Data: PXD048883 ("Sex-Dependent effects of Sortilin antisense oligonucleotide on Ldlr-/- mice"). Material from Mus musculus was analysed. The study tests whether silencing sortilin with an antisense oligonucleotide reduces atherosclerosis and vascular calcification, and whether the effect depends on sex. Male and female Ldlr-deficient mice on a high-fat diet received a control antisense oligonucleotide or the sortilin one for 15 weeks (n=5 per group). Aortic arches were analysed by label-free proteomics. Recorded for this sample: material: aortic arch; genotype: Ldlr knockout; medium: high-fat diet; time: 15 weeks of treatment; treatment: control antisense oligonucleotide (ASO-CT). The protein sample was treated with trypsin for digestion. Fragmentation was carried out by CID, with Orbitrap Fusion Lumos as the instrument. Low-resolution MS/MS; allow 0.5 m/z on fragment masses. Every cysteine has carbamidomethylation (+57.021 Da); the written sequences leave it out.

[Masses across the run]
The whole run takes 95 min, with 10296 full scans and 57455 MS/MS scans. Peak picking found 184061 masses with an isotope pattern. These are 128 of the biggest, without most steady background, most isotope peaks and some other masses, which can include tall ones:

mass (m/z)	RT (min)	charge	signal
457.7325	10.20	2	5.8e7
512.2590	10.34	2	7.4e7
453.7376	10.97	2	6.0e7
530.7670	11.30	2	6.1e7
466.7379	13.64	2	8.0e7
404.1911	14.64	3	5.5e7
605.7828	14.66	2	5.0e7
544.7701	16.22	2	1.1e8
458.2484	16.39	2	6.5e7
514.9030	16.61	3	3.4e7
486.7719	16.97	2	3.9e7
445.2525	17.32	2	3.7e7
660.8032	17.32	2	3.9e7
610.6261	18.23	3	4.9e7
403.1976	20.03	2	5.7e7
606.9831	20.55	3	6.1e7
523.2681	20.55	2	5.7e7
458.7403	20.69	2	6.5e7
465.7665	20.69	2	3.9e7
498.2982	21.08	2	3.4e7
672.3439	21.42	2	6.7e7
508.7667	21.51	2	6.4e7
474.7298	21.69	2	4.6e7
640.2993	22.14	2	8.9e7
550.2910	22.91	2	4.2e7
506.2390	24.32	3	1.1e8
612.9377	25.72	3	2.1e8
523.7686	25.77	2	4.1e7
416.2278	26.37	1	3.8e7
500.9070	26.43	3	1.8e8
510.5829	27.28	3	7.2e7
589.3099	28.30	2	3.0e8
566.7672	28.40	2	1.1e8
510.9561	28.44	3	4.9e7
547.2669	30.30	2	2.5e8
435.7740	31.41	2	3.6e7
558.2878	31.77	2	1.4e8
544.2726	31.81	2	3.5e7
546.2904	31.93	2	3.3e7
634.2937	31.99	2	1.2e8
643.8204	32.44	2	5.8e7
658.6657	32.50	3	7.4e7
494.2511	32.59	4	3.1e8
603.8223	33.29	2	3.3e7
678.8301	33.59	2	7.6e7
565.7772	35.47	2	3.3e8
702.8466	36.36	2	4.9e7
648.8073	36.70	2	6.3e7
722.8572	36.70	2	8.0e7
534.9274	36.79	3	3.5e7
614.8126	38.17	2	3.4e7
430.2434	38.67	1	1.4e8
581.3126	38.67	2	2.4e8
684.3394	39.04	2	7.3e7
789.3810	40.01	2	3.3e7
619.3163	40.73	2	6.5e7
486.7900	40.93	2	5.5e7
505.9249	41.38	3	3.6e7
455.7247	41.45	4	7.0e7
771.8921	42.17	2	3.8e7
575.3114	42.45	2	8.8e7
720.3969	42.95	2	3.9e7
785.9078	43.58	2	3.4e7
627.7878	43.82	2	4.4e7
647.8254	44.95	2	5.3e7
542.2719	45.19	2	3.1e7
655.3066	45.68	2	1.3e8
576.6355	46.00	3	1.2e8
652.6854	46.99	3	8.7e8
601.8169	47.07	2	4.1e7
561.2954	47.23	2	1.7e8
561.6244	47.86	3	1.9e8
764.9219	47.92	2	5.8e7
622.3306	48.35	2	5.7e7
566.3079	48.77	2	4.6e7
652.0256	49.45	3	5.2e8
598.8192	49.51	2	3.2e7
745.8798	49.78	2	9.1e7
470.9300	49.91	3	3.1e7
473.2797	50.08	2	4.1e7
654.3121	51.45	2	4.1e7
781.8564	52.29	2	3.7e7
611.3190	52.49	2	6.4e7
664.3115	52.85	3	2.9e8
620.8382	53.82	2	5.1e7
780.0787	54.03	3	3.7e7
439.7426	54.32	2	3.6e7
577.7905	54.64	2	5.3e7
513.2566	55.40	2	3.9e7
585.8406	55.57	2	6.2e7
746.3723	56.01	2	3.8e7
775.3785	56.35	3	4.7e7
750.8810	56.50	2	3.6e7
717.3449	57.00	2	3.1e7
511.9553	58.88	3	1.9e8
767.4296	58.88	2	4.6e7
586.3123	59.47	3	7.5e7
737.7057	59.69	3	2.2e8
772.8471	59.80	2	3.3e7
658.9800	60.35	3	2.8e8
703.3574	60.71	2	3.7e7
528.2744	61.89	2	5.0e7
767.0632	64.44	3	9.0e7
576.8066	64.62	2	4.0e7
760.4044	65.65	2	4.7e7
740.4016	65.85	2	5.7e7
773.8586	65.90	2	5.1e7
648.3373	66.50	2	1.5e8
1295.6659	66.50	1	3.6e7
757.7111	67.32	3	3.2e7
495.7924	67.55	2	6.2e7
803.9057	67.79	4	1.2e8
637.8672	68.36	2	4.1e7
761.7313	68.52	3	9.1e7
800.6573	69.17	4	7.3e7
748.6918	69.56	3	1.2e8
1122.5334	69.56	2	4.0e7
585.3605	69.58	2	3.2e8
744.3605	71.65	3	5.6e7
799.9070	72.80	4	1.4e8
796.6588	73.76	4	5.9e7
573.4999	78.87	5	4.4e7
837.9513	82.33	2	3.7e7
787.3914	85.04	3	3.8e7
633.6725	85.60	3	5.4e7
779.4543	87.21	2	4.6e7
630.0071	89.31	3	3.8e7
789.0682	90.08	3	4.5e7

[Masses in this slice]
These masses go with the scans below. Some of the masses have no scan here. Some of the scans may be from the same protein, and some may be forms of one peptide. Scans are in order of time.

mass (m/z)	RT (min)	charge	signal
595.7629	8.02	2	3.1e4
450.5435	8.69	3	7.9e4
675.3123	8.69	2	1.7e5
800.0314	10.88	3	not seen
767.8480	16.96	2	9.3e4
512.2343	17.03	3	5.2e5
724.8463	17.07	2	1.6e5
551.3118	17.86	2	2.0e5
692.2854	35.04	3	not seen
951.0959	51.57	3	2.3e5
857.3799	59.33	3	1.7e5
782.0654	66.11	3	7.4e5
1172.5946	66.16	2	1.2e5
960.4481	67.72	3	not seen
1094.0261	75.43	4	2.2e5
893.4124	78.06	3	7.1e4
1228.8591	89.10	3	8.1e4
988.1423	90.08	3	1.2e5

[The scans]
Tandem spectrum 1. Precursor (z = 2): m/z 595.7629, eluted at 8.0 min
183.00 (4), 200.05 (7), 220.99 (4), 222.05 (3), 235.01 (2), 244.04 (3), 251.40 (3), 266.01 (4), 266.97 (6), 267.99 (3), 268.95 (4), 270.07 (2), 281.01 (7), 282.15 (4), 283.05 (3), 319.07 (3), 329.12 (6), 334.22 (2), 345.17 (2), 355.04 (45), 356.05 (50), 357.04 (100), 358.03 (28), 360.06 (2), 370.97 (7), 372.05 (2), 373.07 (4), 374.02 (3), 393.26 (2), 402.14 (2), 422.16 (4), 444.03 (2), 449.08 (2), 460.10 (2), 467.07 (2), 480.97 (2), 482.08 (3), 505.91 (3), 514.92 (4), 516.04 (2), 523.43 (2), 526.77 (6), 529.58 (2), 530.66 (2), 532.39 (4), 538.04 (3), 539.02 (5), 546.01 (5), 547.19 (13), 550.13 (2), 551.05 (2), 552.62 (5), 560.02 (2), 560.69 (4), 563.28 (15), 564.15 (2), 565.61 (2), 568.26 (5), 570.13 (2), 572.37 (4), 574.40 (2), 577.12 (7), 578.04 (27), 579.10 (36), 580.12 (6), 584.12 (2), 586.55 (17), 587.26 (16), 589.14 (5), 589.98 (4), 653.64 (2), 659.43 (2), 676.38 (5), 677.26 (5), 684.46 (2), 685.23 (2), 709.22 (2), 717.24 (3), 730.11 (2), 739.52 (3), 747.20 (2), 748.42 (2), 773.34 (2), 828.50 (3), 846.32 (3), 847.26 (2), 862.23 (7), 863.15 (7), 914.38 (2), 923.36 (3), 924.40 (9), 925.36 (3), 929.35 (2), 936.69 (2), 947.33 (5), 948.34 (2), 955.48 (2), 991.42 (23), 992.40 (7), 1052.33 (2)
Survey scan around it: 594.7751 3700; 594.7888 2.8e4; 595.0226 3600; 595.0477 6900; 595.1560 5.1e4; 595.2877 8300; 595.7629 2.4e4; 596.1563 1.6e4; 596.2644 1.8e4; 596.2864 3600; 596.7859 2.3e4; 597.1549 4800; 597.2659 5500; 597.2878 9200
Ions assigned:
244.04,y2+
676.38,y6+
991.42,y9+
200.05,b2+
329.12,b3+
444.03,b4+
717.24,b7+
846.32,b8+
947.33,b9+
183.00,b2-NH3+
584.12,b6-H2O+
929.35,b9-H2O+
586.55,precursor-H2O++
847.26,b8+ M+1
948.34,b9+ M+1
992.40,y9+ M+1
Best match: AQEDASDETPK
Reliability: high

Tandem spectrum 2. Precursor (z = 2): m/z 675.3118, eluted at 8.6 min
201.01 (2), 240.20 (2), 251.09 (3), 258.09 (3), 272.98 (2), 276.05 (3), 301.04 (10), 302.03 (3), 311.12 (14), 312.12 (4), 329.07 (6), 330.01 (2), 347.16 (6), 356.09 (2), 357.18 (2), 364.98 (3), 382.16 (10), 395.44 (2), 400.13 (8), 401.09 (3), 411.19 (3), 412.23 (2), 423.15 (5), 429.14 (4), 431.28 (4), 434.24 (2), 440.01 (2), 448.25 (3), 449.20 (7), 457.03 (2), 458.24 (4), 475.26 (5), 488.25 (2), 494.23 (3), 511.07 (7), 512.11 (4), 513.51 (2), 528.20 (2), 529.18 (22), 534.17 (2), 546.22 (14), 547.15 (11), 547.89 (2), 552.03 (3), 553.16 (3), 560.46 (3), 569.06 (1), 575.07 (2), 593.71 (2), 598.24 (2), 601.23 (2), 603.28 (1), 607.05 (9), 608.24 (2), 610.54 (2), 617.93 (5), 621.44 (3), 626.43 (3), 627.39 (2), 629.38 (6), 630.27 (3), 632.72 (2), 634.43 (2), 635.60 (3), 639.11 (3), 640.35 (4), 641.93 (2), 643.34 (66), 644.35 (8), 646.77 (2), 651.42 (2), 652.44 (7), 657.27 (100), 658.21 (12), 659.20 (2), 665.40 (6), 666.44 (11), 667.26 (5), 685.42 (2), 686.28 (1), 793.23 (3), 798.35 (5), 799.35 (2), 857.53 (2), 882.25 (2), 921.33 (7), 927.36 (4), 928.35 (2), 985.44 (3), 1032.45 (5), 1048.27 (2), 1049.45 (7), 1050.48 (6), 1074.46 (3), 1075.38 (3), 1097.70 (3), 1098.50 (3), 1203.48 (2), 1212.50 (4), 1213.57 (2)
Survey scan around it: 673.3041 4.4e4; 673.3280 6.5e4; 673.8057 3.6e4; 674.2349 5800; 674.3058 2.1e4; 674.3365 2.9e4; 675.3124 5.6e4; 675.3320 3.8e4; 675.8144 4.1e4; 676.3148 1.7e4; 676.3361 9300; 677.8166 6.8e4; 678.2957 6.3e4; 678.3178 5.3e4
Ions assigned:
276.05,y2+
423.15,y3+
665.40,y5+
921.33,y7+
1049.45,y8+
1212.50,y9+
607.05,y9++
301.04,b2+
429.14,b3+
798.35,b6+
400.13,b6++
927.36,b7+
1074.46,b8+
1203.48,b9+
258.09,y2-H2O+
534.17,y4-H2O+
1032.45,y8-NH3+
411.19,b3-H2O+
529.18,a4+
657.27,a5+
666.44,precursor-H2O++
799.35,b6+ M+1
928.35,b7+ M+1
1213.57,y9+ M+1
Best match: HYQQQIEM(+15.99)EK
Reliability: high

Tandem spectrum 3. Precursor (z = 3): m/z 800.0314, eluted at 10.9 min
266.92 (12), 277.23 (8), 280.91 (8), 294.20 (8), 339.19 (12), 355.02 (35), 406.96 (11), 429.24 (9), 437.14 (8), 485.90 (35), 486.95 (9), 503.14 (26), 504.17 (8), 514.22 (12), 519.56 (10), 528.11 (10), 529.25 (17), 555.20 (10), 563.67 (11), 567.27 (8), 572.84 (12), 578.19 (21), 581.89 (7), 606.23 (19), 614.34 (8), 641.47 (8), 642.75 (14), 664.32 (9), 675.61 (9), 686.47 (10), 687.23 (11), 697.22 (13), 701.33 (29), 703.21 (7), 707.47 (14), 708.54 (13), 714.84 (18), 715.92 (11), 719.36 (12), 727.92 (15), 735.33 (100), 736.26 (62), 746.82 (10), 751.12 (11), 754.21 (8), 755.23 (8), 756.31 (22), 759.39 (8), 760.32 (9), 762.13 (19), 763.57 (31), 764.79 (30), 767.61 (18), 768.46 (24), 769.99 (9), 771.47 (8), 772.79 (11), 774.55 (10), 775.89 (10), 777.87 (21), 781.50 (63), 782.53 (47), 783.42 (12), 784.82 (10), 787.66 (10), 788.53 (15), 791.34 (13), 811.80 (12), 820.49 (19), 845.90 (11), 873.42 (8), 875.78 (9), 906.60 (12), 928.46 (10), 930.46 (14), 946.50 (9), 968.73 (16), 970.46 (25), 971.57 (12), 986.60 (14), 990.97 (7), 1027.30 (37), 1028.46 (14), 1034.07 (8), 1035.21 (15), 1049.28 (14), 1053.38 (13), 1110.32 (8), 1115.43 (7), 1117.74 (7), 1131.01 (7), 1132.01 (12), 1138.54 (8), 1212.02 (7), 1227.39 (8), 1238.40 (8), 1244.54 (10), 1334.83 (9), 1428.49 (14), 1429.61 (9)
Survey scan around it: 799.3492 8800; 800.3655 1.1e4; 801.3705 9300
Ions assigned:
606.23,y6+
703.21,y7+
760.32,y8+
873.42,y9+
970.46,y10+
485.90,y10++
1027.30,y11+
735.33,y16++
781.50,y25+++
759.39,b8+
1115.43,b12+
686.47,b15++
1428.49,b16+
714.84,b16++
763.57,b17++
555.20,b6-H2O+
754.21,b17-H2O++
1117.74,b25-H2O++
971.57,y10+ M+1
1028.46,y11+ M+1
1429.61,b16+ M+1
Best match: GESGNKGEP(+15.99)GSVGAQGPP(+15.99)GPSGEEGK
Reliability: low
Other candidates: GESGNKGEP(+15.99)GSVGAQGPPGP(+15.99)SGEEGK, very low
Too few site-determining ions to place the modification firmly.

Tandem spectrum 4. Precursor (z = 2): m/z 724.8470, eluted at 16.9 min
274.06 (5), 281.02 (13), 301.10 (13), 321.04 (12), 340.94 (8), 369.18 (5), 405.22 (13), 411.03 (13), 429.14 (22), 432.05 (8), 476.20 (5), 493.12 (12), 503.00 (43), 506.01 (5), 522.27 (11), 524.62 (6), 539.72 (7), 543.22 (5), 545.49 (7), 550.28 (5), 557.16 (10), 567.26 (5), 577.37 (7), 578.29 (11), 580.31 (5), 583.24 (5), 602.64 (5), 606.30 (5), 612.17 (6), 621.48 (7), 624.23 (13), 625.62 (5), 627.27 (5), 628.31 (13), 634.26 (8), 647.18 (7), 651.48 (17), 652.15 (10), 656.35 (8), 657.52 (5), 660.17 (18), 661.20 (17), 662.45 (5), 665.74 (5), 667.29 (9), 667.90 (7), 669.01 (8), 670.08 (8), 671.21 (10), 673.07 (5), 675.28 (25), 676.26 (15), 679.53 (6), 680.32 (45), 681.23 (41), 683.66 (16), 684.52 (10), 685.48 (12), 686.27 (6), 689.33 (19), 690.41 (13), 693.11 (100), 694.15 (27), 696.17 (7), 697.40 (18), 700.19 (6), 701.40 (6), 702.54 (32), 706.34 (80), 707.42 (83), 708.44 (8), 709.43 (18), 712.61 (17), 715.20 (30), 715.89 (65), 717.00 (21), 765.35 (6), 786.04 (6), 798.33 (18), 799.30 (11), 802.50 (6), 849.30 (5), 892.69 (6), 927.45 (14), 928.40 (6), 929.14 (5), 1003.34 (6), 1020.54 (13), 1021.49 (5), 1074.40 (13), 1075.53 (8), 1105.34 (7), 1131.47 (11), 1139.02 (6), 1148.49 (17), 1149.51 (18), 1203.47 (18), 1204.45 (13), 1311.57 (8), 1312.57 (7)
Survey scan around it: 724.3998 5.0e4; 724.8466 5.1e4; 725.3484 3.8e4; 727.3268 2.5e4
Against scan 2, this peptide measures about 99.07 Da heavier. Shared peaks include scan 2's b2+, b3+, b6+, b7+, b8+ and b9+. Moved by the same mass, divided by the ion's charge: that scan's y3+ to 522.27 (y4+ here), y7+ to 1020.54 (y8+ here), y8+ to 1148.49 (y9+ here), y9+ to 1311.57 (y10+ here), y9++ to 656.35 (y10++ here).
Ions assigned:
522.27,y4+
1020.54,y8+
1148.49,y9+
1311.57,y10+
656.35,y10++
301.10,b2+
429.14,b3+
557.16,b4+
798.33,b6+
927.45,b7+
1074.40,b8+
1203.47,b9+
634.26,y5-NH3+
1003.34,y8-NH3+
1131.47,y9-NH3+
667.29,b5-H2O+
715.89,precursor-H2O++
799.30,b6+ M+1
928.40,b7+ M+1
1021.49,y8+ M+1
1075.53,b8+ M+1
1204.45,b9+ M+1
1312.57,y10+ M+1
Best match: HYQQQIEM(+15.99)EKV
Reliability: high

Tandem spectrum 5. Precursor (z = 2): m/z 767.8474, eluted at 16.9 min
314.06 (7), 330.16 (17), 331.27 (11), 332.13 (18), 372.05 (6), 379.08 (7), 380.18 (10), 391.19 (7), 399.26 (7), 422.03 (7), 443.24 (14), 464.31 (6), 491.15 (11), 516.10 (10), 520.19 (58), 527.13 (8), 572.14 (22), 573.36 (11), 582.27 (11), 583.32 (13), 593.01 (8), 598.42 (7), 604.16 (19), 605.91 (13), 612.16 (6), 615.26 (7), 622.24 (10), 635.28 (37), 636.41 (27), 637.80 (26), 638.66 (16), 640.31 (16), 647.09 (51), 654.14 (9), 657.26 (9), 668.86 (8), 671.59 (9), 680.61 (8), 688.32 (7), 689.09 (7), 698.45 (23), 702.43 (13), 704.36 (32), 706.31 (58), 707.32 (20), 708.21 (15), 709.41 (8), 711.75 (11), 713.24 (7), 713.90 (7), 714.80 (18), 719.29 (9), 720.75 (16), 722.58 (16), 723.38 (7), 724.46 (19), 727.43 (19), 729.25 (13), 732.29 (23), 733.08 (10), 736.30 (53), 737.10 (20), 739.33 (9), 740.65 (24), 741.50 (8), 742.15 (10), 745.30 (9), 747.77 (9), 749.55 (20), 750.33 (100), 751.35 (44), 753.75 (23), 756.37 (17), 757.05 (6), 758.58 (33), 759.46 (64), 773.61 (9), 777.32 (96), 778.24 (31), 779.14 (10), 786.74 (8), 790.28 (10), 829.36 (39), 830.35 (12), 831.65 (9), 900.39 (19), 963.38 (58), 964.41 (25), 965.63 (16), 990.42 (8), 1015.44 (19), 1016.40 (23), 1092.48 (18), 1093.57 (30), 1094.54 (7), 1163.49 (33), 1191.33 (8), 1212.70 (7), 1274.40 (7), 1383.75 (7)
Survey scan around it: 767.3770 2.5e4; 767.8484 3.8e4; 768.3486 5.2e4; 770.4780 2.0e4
Ions assigned:
520.19,y4+
635.28,y5+
647.09,y10++
900.39,b7+
1015.44,b8+
758.58,precursor-H2O++
Best match: QNLERVCDQCGR
Reliability: fairly high

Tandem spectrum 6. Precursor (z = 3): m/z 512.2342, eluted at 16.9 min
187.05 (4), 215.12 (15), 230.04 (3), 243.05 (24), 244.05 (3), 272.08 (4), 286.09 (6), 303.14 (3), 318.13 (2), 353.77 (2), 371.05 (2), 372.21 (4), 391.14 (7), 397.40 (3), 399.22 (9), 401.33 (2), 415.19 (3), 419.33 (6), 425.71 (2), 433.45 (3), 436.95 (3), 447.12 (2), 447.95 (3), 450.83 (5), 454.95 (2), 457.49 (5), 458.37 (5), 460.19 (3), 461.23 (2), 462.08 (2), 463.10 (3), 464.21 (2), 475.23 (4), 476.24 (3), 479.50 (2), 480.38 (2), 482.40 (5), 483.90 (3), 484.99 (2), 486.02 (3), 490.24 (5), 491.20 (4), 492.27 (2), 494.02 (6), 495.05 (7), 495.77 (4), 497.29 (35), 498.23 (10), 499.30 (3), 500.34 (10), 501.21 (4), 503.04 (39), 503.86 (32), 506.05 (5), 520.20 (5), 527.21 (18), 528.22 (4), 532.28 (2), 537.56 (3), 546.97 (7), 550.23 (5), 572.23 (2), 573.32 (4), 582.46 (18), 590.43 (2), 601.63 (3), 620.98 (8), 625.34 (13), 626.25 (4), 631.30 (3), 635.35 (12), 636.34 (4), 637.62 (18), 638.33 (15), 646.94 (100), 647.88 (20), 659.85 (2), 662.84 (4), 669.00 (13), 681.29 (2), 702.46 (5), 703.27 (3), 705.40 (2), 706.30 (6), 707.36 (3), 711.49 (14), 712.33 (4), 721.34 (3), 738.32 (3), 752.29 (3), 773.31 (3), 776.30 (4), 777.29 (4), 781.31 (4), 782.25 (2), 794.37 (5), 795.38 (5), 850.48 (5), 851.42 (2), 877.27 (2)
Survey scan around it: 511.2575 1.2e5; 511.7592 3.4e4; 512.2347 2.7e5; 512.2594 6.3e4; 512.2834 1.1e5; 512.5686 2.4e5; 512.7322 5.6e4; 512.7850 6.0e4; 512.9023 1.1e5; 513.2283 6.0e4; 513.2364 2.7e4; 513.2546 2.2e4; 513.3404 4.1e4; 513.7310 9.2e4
The same neutral mass as scan 5, in a different charge state and at about the same time. Shared peaks include scan 5's y4+, y5+ and y10++.
Ions assigned:
520.20,y4+
635.35,y5+
646.94,y10++
243.05,b2+
215.12,a2+ or y2-NH3+
636.34,y5+ M+1
Best match: QNLERVCDQCGR
Reliability: high

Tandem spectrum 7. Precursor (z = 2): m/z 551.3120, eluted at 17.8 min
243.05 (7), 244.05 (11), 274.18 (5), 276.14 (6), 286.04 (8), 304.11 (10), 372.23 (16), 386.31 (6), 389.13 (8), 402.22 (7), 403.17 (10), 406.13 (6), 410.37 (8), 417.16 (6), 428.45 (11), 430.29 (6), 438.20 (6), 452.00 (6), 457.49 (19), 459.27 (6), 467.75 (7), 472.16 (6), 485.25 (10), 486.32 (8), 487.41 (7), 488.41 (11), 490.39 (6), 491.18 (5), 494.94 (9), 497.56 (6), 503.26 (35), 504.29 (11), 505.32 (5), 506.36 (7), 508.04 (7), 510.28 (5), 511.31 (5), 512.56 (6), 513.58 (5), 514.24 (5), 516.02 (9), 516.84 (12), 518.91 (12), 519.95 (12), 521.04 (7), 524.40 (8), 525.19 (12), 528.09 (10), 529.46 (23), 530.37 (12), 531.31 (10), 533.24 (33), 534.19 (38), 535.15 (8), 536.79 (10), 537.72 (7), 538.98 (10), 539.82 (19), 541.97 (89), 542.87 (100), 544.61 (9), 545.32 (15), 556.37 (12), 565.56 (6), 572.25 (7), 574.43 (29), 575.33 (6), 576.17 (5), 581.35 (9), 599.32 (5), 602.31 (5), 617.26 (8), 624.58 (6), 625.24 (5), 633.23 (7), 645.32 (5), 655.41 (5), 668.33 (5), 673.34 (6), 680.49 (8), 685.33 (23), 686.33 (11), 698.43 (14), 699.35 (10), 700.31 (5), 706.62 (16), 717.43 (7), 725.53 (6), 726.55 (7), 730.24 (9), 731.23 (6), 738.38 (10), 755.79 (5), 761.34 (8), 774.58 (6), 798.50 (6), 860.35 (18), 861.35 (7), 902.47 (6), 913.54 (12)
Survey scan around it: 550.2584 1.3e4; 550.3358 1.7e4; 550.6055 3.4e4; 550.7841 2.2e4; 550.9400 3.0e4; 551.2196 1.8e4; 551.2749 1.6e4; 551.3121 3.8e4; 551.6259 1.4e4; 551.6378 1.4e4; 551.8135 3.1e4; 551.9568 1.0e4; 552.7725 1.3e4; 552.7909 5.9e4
Ions assigned:
244.05,y2+
372.23,y3+
485.25,y4+
556.37,y5+
685.33,y6+
798.50,y7+
913.54,y8+
457.49,y8++
304.11,b3+
417.16,b4+
617.26,b6+
730.24,b7+
668.33,y6-NH3+
286.04,b3-H2O+
599.32,b6-H2O+
276.14,a3+
389.13,a4+
541.97,precursor-H2O++
686.33,y6+ M+1
Best match: STDIEAIKPK
Reliability: high

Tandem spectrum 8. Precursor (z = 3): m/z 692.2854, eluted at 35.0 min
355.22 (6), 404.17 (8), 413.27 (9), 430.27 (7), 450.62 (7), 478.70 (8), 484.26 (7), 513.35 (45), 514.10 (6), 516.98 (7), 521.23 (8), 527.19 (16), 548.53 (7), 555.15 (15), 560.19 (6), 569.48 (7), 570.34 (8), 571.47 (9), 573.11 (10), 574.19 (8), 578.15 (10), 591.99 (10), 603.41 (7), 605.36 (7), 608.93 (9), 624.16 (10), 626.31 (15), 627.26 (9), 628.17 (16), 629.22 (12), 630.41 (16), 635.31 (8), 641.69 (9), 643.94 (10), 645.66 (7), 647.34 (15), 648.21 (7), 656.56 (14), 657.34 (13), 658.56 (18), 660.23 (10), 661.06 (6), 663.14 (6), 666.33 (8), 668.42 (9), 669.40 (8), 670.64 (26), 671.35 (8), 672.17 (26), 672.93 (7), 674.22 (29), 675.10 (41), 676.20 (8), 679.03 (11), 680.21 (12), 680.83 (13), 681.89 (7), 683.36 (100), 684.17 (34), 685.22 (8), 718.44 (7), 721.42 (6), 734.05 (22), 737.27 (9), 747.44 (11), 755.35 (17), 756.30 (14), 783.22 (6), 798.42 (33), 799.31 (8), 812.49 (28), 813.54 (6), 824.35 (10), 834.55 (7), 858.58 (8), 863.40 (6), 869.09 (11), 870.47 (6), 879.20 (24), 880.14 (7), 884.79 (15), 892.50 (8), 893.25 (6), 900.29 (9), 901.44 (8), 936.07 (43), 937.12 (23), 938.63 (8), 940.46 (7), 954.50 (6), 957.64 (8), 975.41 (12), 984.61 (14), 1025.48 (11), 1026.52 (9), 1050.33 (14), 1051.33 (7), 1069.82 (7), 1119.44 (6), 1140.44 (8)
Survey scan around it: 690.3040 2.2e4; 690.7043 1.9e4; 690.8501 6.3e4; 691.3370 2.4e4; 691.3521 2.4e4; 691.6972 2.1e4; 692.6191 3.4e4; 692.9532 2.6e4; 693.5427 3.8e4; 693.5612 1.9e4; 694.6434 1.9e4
Ions assigned:
1025.48,y8+
513.35,y8++
626.31,y10++
734.05,y12++
798.42,y13++
936.07,y15++
824.35,b7+
1050.33,b9+
1051.33,b9+ M+1
Best match: GFN(+0.98)CESKPEPEETCFDK
Reliability: fairly high

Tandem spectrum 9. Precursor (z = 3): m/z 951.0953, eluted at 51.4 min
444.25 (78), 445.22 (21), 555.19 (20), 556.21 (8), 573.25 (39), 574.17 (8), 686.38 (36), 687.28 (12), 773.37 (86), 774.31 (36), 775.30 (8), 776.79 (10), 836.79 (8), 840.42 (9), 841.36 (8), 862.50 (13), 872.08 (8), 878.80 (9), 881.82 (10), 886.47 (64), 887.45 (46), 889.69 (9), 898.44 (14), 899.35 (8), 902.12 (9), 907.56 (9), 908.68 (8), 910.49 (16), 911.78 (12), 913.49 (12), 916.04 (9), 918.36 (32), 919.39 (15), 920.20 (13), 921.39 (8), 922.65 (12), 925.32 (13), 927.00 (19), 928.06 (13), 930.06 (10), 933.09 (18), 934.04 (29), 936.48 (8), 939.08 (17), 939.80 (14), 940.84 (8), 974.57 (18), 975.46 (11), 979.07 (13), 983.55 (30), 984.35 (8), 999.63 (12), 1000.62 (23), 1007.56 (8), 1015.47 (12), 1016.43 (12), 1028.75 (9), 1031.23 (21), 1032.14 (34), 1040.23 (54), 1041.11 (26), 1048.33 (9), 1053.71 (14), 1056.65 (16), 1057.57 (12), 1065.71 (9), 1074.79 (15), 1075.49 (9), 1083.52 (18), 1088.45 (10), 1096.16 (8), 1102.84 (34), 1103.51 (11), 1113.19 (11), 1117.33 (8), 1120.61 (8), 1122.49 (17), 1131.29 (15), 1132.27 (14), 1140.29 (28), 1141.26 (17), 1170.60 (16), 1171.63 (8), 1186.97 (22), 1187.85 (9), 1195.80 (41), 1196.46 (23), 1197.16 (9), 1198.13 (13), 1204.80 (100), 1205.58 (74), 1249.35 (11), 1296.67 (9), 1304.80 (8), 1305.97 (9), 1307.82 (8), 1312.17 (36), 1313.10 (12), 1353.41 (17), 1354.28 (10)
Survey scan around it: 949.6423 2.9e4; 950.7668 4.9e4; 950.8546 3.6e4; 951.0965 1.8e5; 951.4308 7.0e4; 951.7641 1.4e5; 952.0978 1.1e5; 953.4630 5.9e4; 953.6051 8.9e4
Ions assigned:
444.25,y4+
573.25,y5+
686.38,y6+
773.37,y7+
886.47,y8+
999.63,y9+
1056.65,y10+
1170.60,y11+
1304.80,y24++
776.79,b14++
898.44,b16++
927.00,b17++
983.55,b18++
1040.23,b19++
1083.52,b20++
1204.80,b22++
445.22,y4+ M+1
574.17,y5+ M+1
687.28,y6+ M+1
774.31,y7+ M+1
887.45,y8+ M+1
1057.57,y10+ M+1
1171.63,y11+ M+1
Best match: KDPSTGEM(+15.99)EEESTDENGLLSLEPAEK
Reliability: high

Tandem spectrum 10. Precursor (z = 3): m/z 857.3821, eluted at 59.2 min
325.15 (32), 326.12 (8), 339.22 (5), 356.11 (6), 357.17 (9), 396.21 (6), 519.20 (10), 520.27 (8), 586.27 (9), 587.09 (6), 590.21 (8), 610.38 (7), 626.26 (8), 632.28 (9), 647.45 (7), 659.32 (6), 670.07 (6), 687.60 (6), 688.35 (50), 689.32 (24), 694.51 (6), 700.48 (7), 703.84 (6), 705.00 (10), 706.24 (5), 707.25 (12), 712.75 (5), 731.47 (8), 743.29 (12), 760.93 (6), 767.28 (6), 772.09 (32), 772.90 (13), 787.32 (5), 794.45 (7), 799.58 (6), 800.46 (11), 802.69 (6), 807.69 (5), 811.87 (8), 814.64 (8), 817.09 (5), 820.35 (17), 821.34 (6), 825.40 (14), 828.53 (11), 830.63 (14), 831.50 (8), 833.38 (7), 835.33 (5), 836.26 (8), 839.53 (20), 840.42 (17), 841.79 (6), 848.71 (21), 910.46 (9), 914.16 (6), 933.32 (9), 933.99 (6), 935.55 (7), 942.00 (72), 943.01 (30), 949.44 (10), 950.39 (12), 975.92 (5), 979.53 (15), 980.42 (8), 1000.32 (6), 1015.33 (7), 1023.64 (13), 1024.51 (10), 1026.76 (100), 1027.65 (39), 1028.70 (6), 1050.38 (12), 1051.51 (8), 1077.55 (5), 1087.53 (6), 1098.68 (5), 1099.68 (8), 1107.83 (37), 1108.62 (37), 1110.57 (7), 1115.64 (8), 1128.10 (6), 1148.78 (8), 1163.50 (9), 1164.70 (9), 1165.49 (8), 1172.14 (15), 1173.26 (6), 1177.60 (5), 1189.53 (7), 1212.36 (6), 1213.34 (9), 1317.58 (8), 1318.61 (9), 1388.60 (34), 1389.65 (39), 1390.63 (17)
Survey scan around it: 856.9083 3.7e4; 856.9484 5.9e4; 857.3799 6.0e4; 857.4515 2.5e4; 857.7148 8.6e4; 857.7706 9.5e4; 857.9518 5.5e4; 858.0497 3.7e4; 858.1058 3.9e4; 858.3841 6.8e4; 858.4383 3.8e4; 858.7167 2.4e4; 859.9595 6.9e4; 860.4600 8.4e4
Ions assigned:
590.21,y4+
820.35,y6+
949.44,y7+
1050.38,y8+
647.45,y10++
705.00,y11++
942.00,y15++
1023.64,y16++
1107.83,y18++
357.17,b3+
688.35,b6+
760.93,b13++
1148.78,b19++
339.22,b3-H2O+
689.32,b6+ M+1
821.34,y6+ M+1
1051.51,y8+ M+1
Best match: DKLPAYPETFDQDTEDDEWQK
Reliability: high

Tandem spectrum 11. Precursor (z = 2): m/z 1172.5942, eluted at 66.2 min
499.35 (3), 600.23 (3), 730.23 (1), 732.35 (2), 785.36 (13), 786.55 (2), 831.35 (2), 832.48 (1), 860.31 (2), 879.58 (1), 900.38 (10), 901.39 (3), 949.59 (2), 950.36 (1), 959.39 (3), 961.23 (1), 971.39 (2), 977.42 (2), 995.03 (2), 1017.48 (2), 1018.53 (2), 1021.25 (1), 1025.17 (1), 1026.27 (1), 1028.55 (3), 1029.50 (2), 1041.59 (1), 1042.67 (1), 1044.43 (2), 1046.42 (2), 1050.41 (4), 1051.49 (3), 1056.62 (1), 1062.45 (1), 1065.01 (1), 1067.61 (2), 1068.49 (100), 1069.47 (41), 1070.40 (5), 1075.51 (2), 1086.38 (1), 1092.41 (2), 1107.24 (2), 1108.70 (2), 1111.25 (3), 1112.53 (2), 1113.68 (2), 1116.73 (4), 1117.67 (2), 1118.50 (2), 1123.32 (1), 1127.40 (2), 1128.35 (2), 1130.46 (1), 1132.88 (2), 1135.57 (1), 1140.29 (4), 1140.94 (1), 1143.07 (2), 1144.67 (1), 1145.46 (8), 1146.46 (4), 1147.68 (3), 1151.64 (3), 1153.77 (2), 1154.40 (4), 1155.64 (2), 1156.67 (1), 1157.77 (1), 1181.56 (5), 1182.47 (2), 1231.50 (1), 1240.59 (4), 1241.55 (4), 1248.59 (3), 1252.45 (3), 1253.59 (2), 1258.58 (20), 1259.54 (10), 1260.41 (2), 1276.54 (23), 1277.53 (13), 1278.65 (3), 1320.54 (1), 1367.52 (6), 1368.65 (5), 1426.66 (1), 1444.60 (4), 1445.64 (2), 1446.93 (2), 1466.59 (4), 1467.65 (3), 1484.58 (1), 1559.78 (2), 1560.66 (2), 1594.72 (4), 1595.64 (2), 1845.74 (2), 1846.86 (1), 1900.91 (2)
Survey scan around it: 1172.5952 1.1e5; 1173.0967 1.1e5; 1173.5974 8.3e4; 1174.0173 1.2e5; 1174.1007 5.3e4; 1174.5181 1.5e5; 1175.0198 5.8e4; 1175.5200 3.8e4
Ions assigned:
499.35,y4+
600.23,y5+
785.36,y7+
900.38,y8+
1068.49,y10+
1181.56,y11+
1252.45,y12+
1367.52,y13+
1466.59,y14+
1594.72,y15+
1092.41,b10+
1276.54,b12+
1444.60,b14+
1559.78,b15+
1050.41,y10-H2O+
959.39,b9-H2O+
1075.51,b10-NH3+
1145.46,b11-H2O+
1258.58,b12-H2O+
1248.59,a12+
786.55,y7+ M+1
901.39,y8+ M+1
1069.47,y10+ M+1
1182.47,y11+ M+1
1253.59,y12+ M+1
1277.53,b12+ M+1
1368.65,y13+ M+1
1445.64,b14+ M+1
1467.65,y14+ M+1
1560.66,b15+ M+1
1595.64,y15+ M+1
Best match: TETITGFQVDAIPAN(+0.98)GQTPVQR
Reliability: high

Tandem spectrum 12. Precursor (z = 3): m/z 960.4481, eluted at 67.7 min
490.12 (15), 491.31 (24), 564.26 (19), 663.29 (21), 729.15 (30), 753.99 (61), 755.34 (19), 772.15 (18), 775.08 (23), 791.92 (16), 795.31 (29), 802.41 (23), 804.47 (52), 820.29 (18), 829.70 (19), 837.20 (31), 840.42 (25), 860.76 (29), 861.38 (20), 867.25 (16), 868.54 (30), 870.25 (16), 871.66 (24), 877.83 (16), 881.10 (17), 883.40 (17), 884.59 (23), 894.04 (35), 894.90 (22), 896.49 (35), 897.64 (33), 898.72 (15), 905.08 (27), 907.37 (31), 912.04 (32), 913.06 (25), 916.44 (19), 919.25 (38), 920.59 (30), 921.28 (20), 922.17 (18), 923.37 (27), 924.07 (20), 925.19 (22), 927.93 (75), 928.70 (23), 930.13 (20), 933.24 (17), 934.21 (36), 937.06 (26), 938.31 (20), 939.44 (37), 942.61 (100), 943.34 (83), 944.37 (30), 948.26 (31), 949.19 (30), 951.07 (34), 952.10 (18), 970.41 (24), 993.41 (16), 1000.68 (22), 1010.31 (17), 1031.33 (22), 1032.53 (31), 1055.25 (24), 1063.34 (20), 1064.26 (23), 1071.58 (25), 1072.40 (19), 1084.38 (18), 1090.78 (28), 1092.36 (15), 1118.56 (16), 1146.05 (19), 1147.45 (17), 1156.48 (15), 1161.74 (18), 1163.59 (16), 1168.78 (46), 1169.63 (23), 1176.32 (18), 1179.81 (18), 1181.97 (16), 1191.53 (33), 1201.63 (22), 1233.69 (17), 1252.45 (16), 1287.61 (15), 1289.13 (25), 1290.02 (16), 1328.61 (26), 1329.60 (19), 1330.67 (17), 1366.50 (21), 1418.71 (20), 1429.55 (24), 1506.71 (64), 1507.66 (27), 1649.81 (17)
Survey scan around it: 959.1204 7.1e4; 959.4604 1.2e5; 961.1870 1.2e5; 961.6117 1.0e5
Ions assigned: none
Best match: no confident match

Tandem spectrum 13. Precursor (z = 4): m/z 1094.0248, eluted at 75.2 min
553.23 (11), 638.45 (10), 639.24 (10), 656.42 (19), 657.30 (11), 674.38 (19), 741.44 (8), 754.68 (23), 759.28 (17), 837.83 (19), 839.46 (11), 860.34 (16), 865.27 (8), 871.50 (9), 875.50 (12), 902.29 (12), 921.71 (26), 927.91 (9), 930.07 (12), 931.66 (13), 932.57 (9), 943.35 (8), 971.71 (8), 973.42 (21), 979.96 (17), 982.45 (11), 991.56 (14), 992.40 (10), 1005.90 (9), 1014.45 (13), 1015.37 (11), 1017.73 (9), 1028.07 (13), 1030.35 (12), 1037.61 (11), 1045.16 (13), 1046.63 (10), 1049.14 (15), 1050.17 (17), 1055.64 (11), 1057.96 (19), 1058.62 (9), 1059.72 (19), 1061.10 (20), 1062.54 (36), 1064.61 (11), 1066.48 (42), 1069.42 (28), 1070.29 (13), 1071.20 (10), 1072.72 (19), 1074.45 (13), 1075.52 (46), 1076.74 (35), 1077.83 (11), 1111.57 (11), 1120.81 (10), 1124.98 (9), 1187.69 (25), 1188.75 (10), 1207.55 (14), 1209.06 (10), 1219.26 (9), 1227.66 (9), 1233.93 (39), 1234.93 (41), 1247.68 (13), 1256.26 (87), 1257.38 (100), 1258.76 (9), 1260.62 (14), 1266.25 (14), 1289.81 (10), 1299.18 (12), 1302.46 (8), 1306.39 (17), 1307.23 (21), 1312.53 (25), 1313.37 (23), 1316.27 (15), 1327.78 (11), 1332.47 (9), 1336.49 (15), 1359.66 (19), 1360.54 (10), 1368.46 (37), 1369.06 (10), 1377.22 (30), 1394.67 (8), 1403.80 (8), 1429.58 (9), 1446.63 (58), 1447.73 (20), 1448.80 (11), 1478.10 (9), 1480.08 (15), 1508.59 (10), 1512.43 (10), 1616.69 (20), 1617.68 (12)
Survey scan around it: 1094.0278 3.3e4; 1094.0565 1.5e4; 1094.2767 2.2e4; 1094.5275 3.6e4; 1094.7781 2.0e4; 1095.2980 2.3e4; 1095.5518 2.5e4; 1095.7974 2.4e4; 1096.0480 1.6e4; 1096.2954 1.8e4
Ions assigned:
1256.26,y22++
1233.93,y33+++
674.38,b6+
991.56,b9+
1336.49,b12+
1306.39,b24++
1207.55,b11+ or y21++
992.40,b9+ M+1
Best match: TPFITNPGYDTENGIQLPGTTHQQPSVGQQMIFEEHGFR as its M+1 isotope
Reliability: medium
Other candidates: TPFITNPGYDTEN(+0.98)GIQLPGTTHQQPSVGQQMIFEEHGFR, very low

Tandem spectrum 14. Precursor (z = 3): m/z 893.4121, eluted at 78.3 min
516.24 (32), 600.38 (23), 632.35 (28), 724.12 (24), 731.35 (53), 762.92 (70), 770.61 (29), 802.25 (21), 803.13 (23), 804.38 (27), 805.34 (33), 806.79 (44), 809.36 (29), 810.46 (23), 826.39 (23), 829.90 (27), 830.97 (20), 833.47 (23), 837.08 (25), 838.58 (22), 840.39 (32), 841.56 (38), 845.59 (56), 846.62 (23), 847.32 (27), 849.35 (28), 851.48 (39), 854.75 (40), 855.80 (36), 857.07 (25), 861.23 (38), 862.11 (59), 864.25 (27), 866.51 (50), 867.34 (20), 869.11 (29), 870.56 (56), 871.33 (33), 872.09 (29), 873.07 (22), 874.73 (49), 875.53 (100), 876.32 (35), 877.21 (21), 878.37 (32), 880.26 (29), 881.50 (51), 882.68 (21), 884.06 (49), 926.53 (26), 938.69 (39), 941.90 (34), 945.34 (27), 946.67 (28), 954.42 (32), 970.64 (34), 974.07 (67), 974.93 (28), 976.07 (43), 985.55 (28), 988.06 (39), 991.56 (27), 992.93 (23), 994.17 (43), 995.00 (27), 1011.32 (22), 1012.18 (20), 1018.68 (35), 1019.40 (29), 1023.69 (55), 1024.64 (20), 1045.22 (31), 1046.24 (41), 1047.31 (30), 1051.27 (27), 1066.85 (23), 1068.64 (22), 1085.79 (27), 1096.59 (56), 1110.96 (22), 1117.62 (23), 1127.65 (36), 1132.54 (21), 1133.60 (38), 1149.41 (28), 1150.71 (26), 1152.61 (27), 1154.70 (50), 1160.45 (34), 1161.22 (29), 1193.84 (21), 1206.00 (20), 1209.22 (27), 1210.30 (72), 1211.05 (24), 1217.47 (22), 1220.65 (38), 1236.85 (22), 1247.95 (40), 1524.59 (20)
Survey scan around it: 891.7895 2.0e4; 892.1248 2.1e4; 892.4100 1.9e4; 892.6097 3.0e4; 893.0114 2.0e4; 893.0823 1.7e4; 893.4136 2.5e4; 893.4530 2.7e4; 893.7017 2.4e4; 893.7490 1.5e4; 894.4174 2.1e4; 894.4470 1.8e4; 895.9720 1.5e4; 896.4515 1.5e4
Ions assigned:
600.38,y5+
770.61,y7+
841.56,y8+
970.64,y9+
1133.60,y10+
1220.65,y11+
809.36,y14++
988.06,y17++
1110.96,y19++
1154.70,y20++
1247.95,y21++
833.47,b7+
854.75,b14++
1096.59,b19++
1209.22,b21-H2O++
Best match: SPWSMDEN(+0.98)LM(+15.99)HISYEAGILENPK
Reliability: medium

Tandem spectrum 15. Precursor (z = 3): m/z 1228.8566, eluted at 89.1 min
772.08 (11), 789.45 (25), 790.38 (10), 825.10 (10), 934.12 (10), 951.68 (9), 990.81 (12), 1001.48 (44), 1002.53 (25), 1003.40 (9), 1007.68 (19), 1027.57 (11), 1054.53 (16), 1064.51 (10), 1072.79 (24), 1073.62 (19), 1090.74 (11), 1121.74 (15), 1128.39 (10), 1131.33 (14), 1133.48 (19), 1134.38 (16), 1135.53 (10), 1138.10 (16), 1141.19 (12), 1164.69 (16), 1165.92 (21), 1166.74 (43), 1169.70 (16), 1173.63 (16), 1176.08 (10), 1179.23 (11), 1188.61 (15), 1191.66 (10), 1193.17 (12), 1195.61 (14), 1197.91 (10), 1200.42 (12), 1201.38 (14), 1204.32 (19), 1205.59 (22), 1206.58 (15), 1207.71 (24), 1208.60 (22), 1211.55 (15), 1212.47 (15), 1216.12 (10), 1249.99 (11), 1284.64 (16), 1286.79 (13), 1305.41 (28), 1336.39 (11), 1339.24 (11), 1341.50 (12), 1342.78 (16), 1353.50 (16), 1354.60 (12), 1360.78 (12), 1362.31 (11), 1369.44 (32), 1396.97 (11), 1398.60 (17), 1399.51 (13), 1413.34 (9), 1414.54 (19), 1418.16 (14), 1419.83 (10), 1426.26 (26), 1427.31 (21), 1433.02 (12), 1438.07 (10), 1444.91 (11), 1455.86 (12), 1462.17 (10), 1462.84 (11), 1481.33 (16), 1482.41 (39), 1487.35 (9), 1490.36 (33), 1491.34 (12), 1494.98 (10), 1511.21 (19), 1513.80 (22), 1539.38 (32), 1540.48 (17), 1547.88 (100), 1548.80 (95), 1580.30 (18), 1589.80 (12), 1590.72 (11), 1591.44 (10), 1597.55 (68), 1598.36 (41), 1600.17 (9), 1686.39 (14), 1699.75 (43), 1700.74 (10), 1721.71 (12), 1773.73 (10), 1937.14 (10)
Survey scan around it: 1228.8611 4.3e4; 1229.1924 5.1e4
Ions assigned:
789.45,y6+
1001.48,y8+
1284.64,y11+
1398.60,y12+
1513.80,y13+
934.12,y16++
1007.68,y17++
1426.26,y24++
1490.36,y25++
1547.88,y26++
1597.55,y27++
1353.50,b12+
1200.42,b21++
1539.38,b14+ or y26-NH3++
790.38,y6+ M+1
1002.53,y8+ M+1
1354.60,b12+ M+1
1399.51,y12+ M+1
Best match: NGDGFVDQDEYIADMFSHEDNGPEPDWVLSER as its M+1 isotope
Reliability: medium
Other candidates: NGDGFVDQDEYIADMFSHEDN(+0.98)GPEPDWVLSER, very low
The 1 Da shift has two readings: isotope or deamidation.

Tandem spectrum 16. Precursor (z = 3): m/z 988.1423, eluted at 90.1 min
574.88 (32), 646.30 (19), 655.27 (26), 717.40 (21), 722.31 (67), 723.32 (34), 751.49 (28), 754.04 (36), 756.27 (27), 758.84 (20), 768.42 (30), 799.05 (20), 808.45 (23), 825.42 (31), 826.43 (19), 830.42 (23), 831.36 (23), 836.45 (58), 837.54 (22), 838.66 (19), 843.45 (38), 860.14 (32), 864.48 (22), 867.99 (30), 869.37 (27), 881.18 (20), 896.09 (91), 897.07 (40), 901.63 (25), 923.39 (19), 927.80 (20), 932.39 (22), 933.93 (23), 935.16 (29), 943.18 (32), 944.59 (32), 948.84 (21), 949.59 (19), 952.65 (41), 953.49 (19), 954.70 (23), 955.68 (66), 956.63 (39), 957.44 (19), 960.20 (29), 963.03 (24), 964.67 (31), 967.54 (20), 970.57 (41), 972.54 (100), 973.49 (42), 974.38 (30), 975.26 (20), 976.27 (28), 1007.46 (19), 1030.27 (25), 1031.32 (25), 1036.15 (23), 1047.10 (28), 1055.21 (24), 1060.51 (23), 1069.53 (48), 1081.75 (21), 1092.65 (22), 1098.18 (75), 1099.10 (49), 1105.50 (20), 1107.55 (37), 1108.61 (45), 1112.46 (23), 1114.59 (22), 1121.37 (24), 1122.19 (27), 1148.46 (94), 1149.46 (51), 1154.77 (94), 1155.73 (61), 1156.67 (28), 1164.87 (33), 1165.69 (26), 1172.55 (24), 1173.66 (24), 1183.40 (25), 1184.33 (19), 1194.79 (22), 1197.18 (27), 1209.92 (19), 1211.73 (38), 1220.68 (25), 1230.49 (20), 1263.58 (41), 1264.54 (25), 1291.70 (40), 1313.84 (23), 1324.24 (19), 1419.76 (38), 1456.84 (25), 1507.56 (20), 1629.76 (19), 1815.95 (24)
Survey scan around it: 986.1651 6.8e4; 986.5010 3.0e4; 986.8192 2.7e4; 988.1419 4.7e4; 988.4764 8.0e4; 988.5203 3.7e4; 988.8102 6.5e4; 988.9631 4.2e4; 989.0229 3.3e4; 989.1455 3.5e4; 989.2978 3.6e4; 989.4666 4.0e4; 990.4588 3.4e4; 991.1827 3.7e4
Ions assigned:
722.31,y6+
836.45,y7+
1148.46,y10+
574.88,y10++
1263.58,y11+
754.04,y13++
896.09,y17++
952.65,y18++
1069.53,y20++
1098.18,y21++
1154.77,y22++
655.27,b6+
768.42,b7+
825.42,b8+
972.54,b9+
1456.84,b15+
1121.37,b22++
808.45,b8-NH3+
1055.21,b21-H2O++
723.32,y6+ M+1
826.43,b8+ M+1
837.54,y7+ M+1
973.49,b9+ M+1
1149.46,y10+ M+1
1264.54,y11+ M+1
Best match: QGENLILGFSIGGGIDQDPSQNPFSEDK
Reliability: high

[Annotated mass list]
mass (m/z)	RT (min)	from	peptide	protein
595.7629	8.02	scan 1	AQEDASDETPK	Susd5
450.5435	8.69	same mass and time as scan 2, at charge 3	HYQQQIEM(+15.99)EK	Susd5
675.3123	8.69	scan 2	HYQQQIEM(+15.99)EK	Susd5
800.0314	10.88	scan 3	GESGNKGEP(+15.99)GSVGAQGPP(+15.99)GPSGEEGK (uncertain)	Col1a2, if the peptide is right
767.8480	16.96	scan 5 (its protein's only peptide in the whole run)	QNLERVCDQCGR	Zbtb11 (rests on one peptide)
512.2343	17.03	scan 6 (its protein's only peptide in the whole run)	QNLERVCDQCGR	Zbtb11 (rests on one peptide)
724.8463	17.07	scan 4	HYQQQIEM(+15.99)EKV	Susd5
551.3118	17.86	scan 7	STDIEAIKPK	a variant or close relative of Cfh
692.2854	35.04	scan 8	GFN(+0.98)CESKPEPEETCFDK	Fn1
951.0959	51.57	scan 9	KDPSTGEM(+15.99)EEESTDENGLLSLEPAEK	Mcam
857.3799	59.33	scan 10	DKLPAYPETFDQDTEDDEWQK	Lrrc17
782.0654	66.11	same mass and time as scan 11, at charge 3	TETITGFQVDAIPAN(+0.98)GQTPVQR	Fn1
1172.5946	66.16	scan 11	TETITGFQVDAIPAN(+0.98)GQTPVQR	Fn1
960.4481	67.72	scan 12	no label	-
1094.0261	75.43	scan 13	TPFITNPGYDTENGIQLPGTTHQQPSVGQQMIFEEHGFR as its M+1 isotope (uncertain)	Fn1, if the peptide is right
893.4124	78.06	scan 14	SPWSMDEN(+0.98)LM(+15.99)HISYEAGILENPK (uncertain)	Ass1, if the peptide is right
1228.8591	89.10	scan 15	NGDGFVDQDEYIADMFSHEDNGPEPDWVLSER as its M+1 isotope (uncertain)	Rcn1
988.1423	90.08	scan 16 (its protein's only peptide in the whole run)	QGENLILGFSIGGGIDQDPSQNPFSEDK	Tax1bp3 (rests on one peptide)

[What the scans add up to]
- Scans 1, 2 and 4: 3 peptides of Sushi domain containing 5 (Susd5, G3UW60). These scans cover residues 232-242 and 609-619 of its 619 residues.
- Scans 8 and 11: 2 peptides of Fibronectin (Fn1, P11276). These scans cover residues 85-101 and 1928-1949 of its 2477 residues. Scan 13 may belong here too.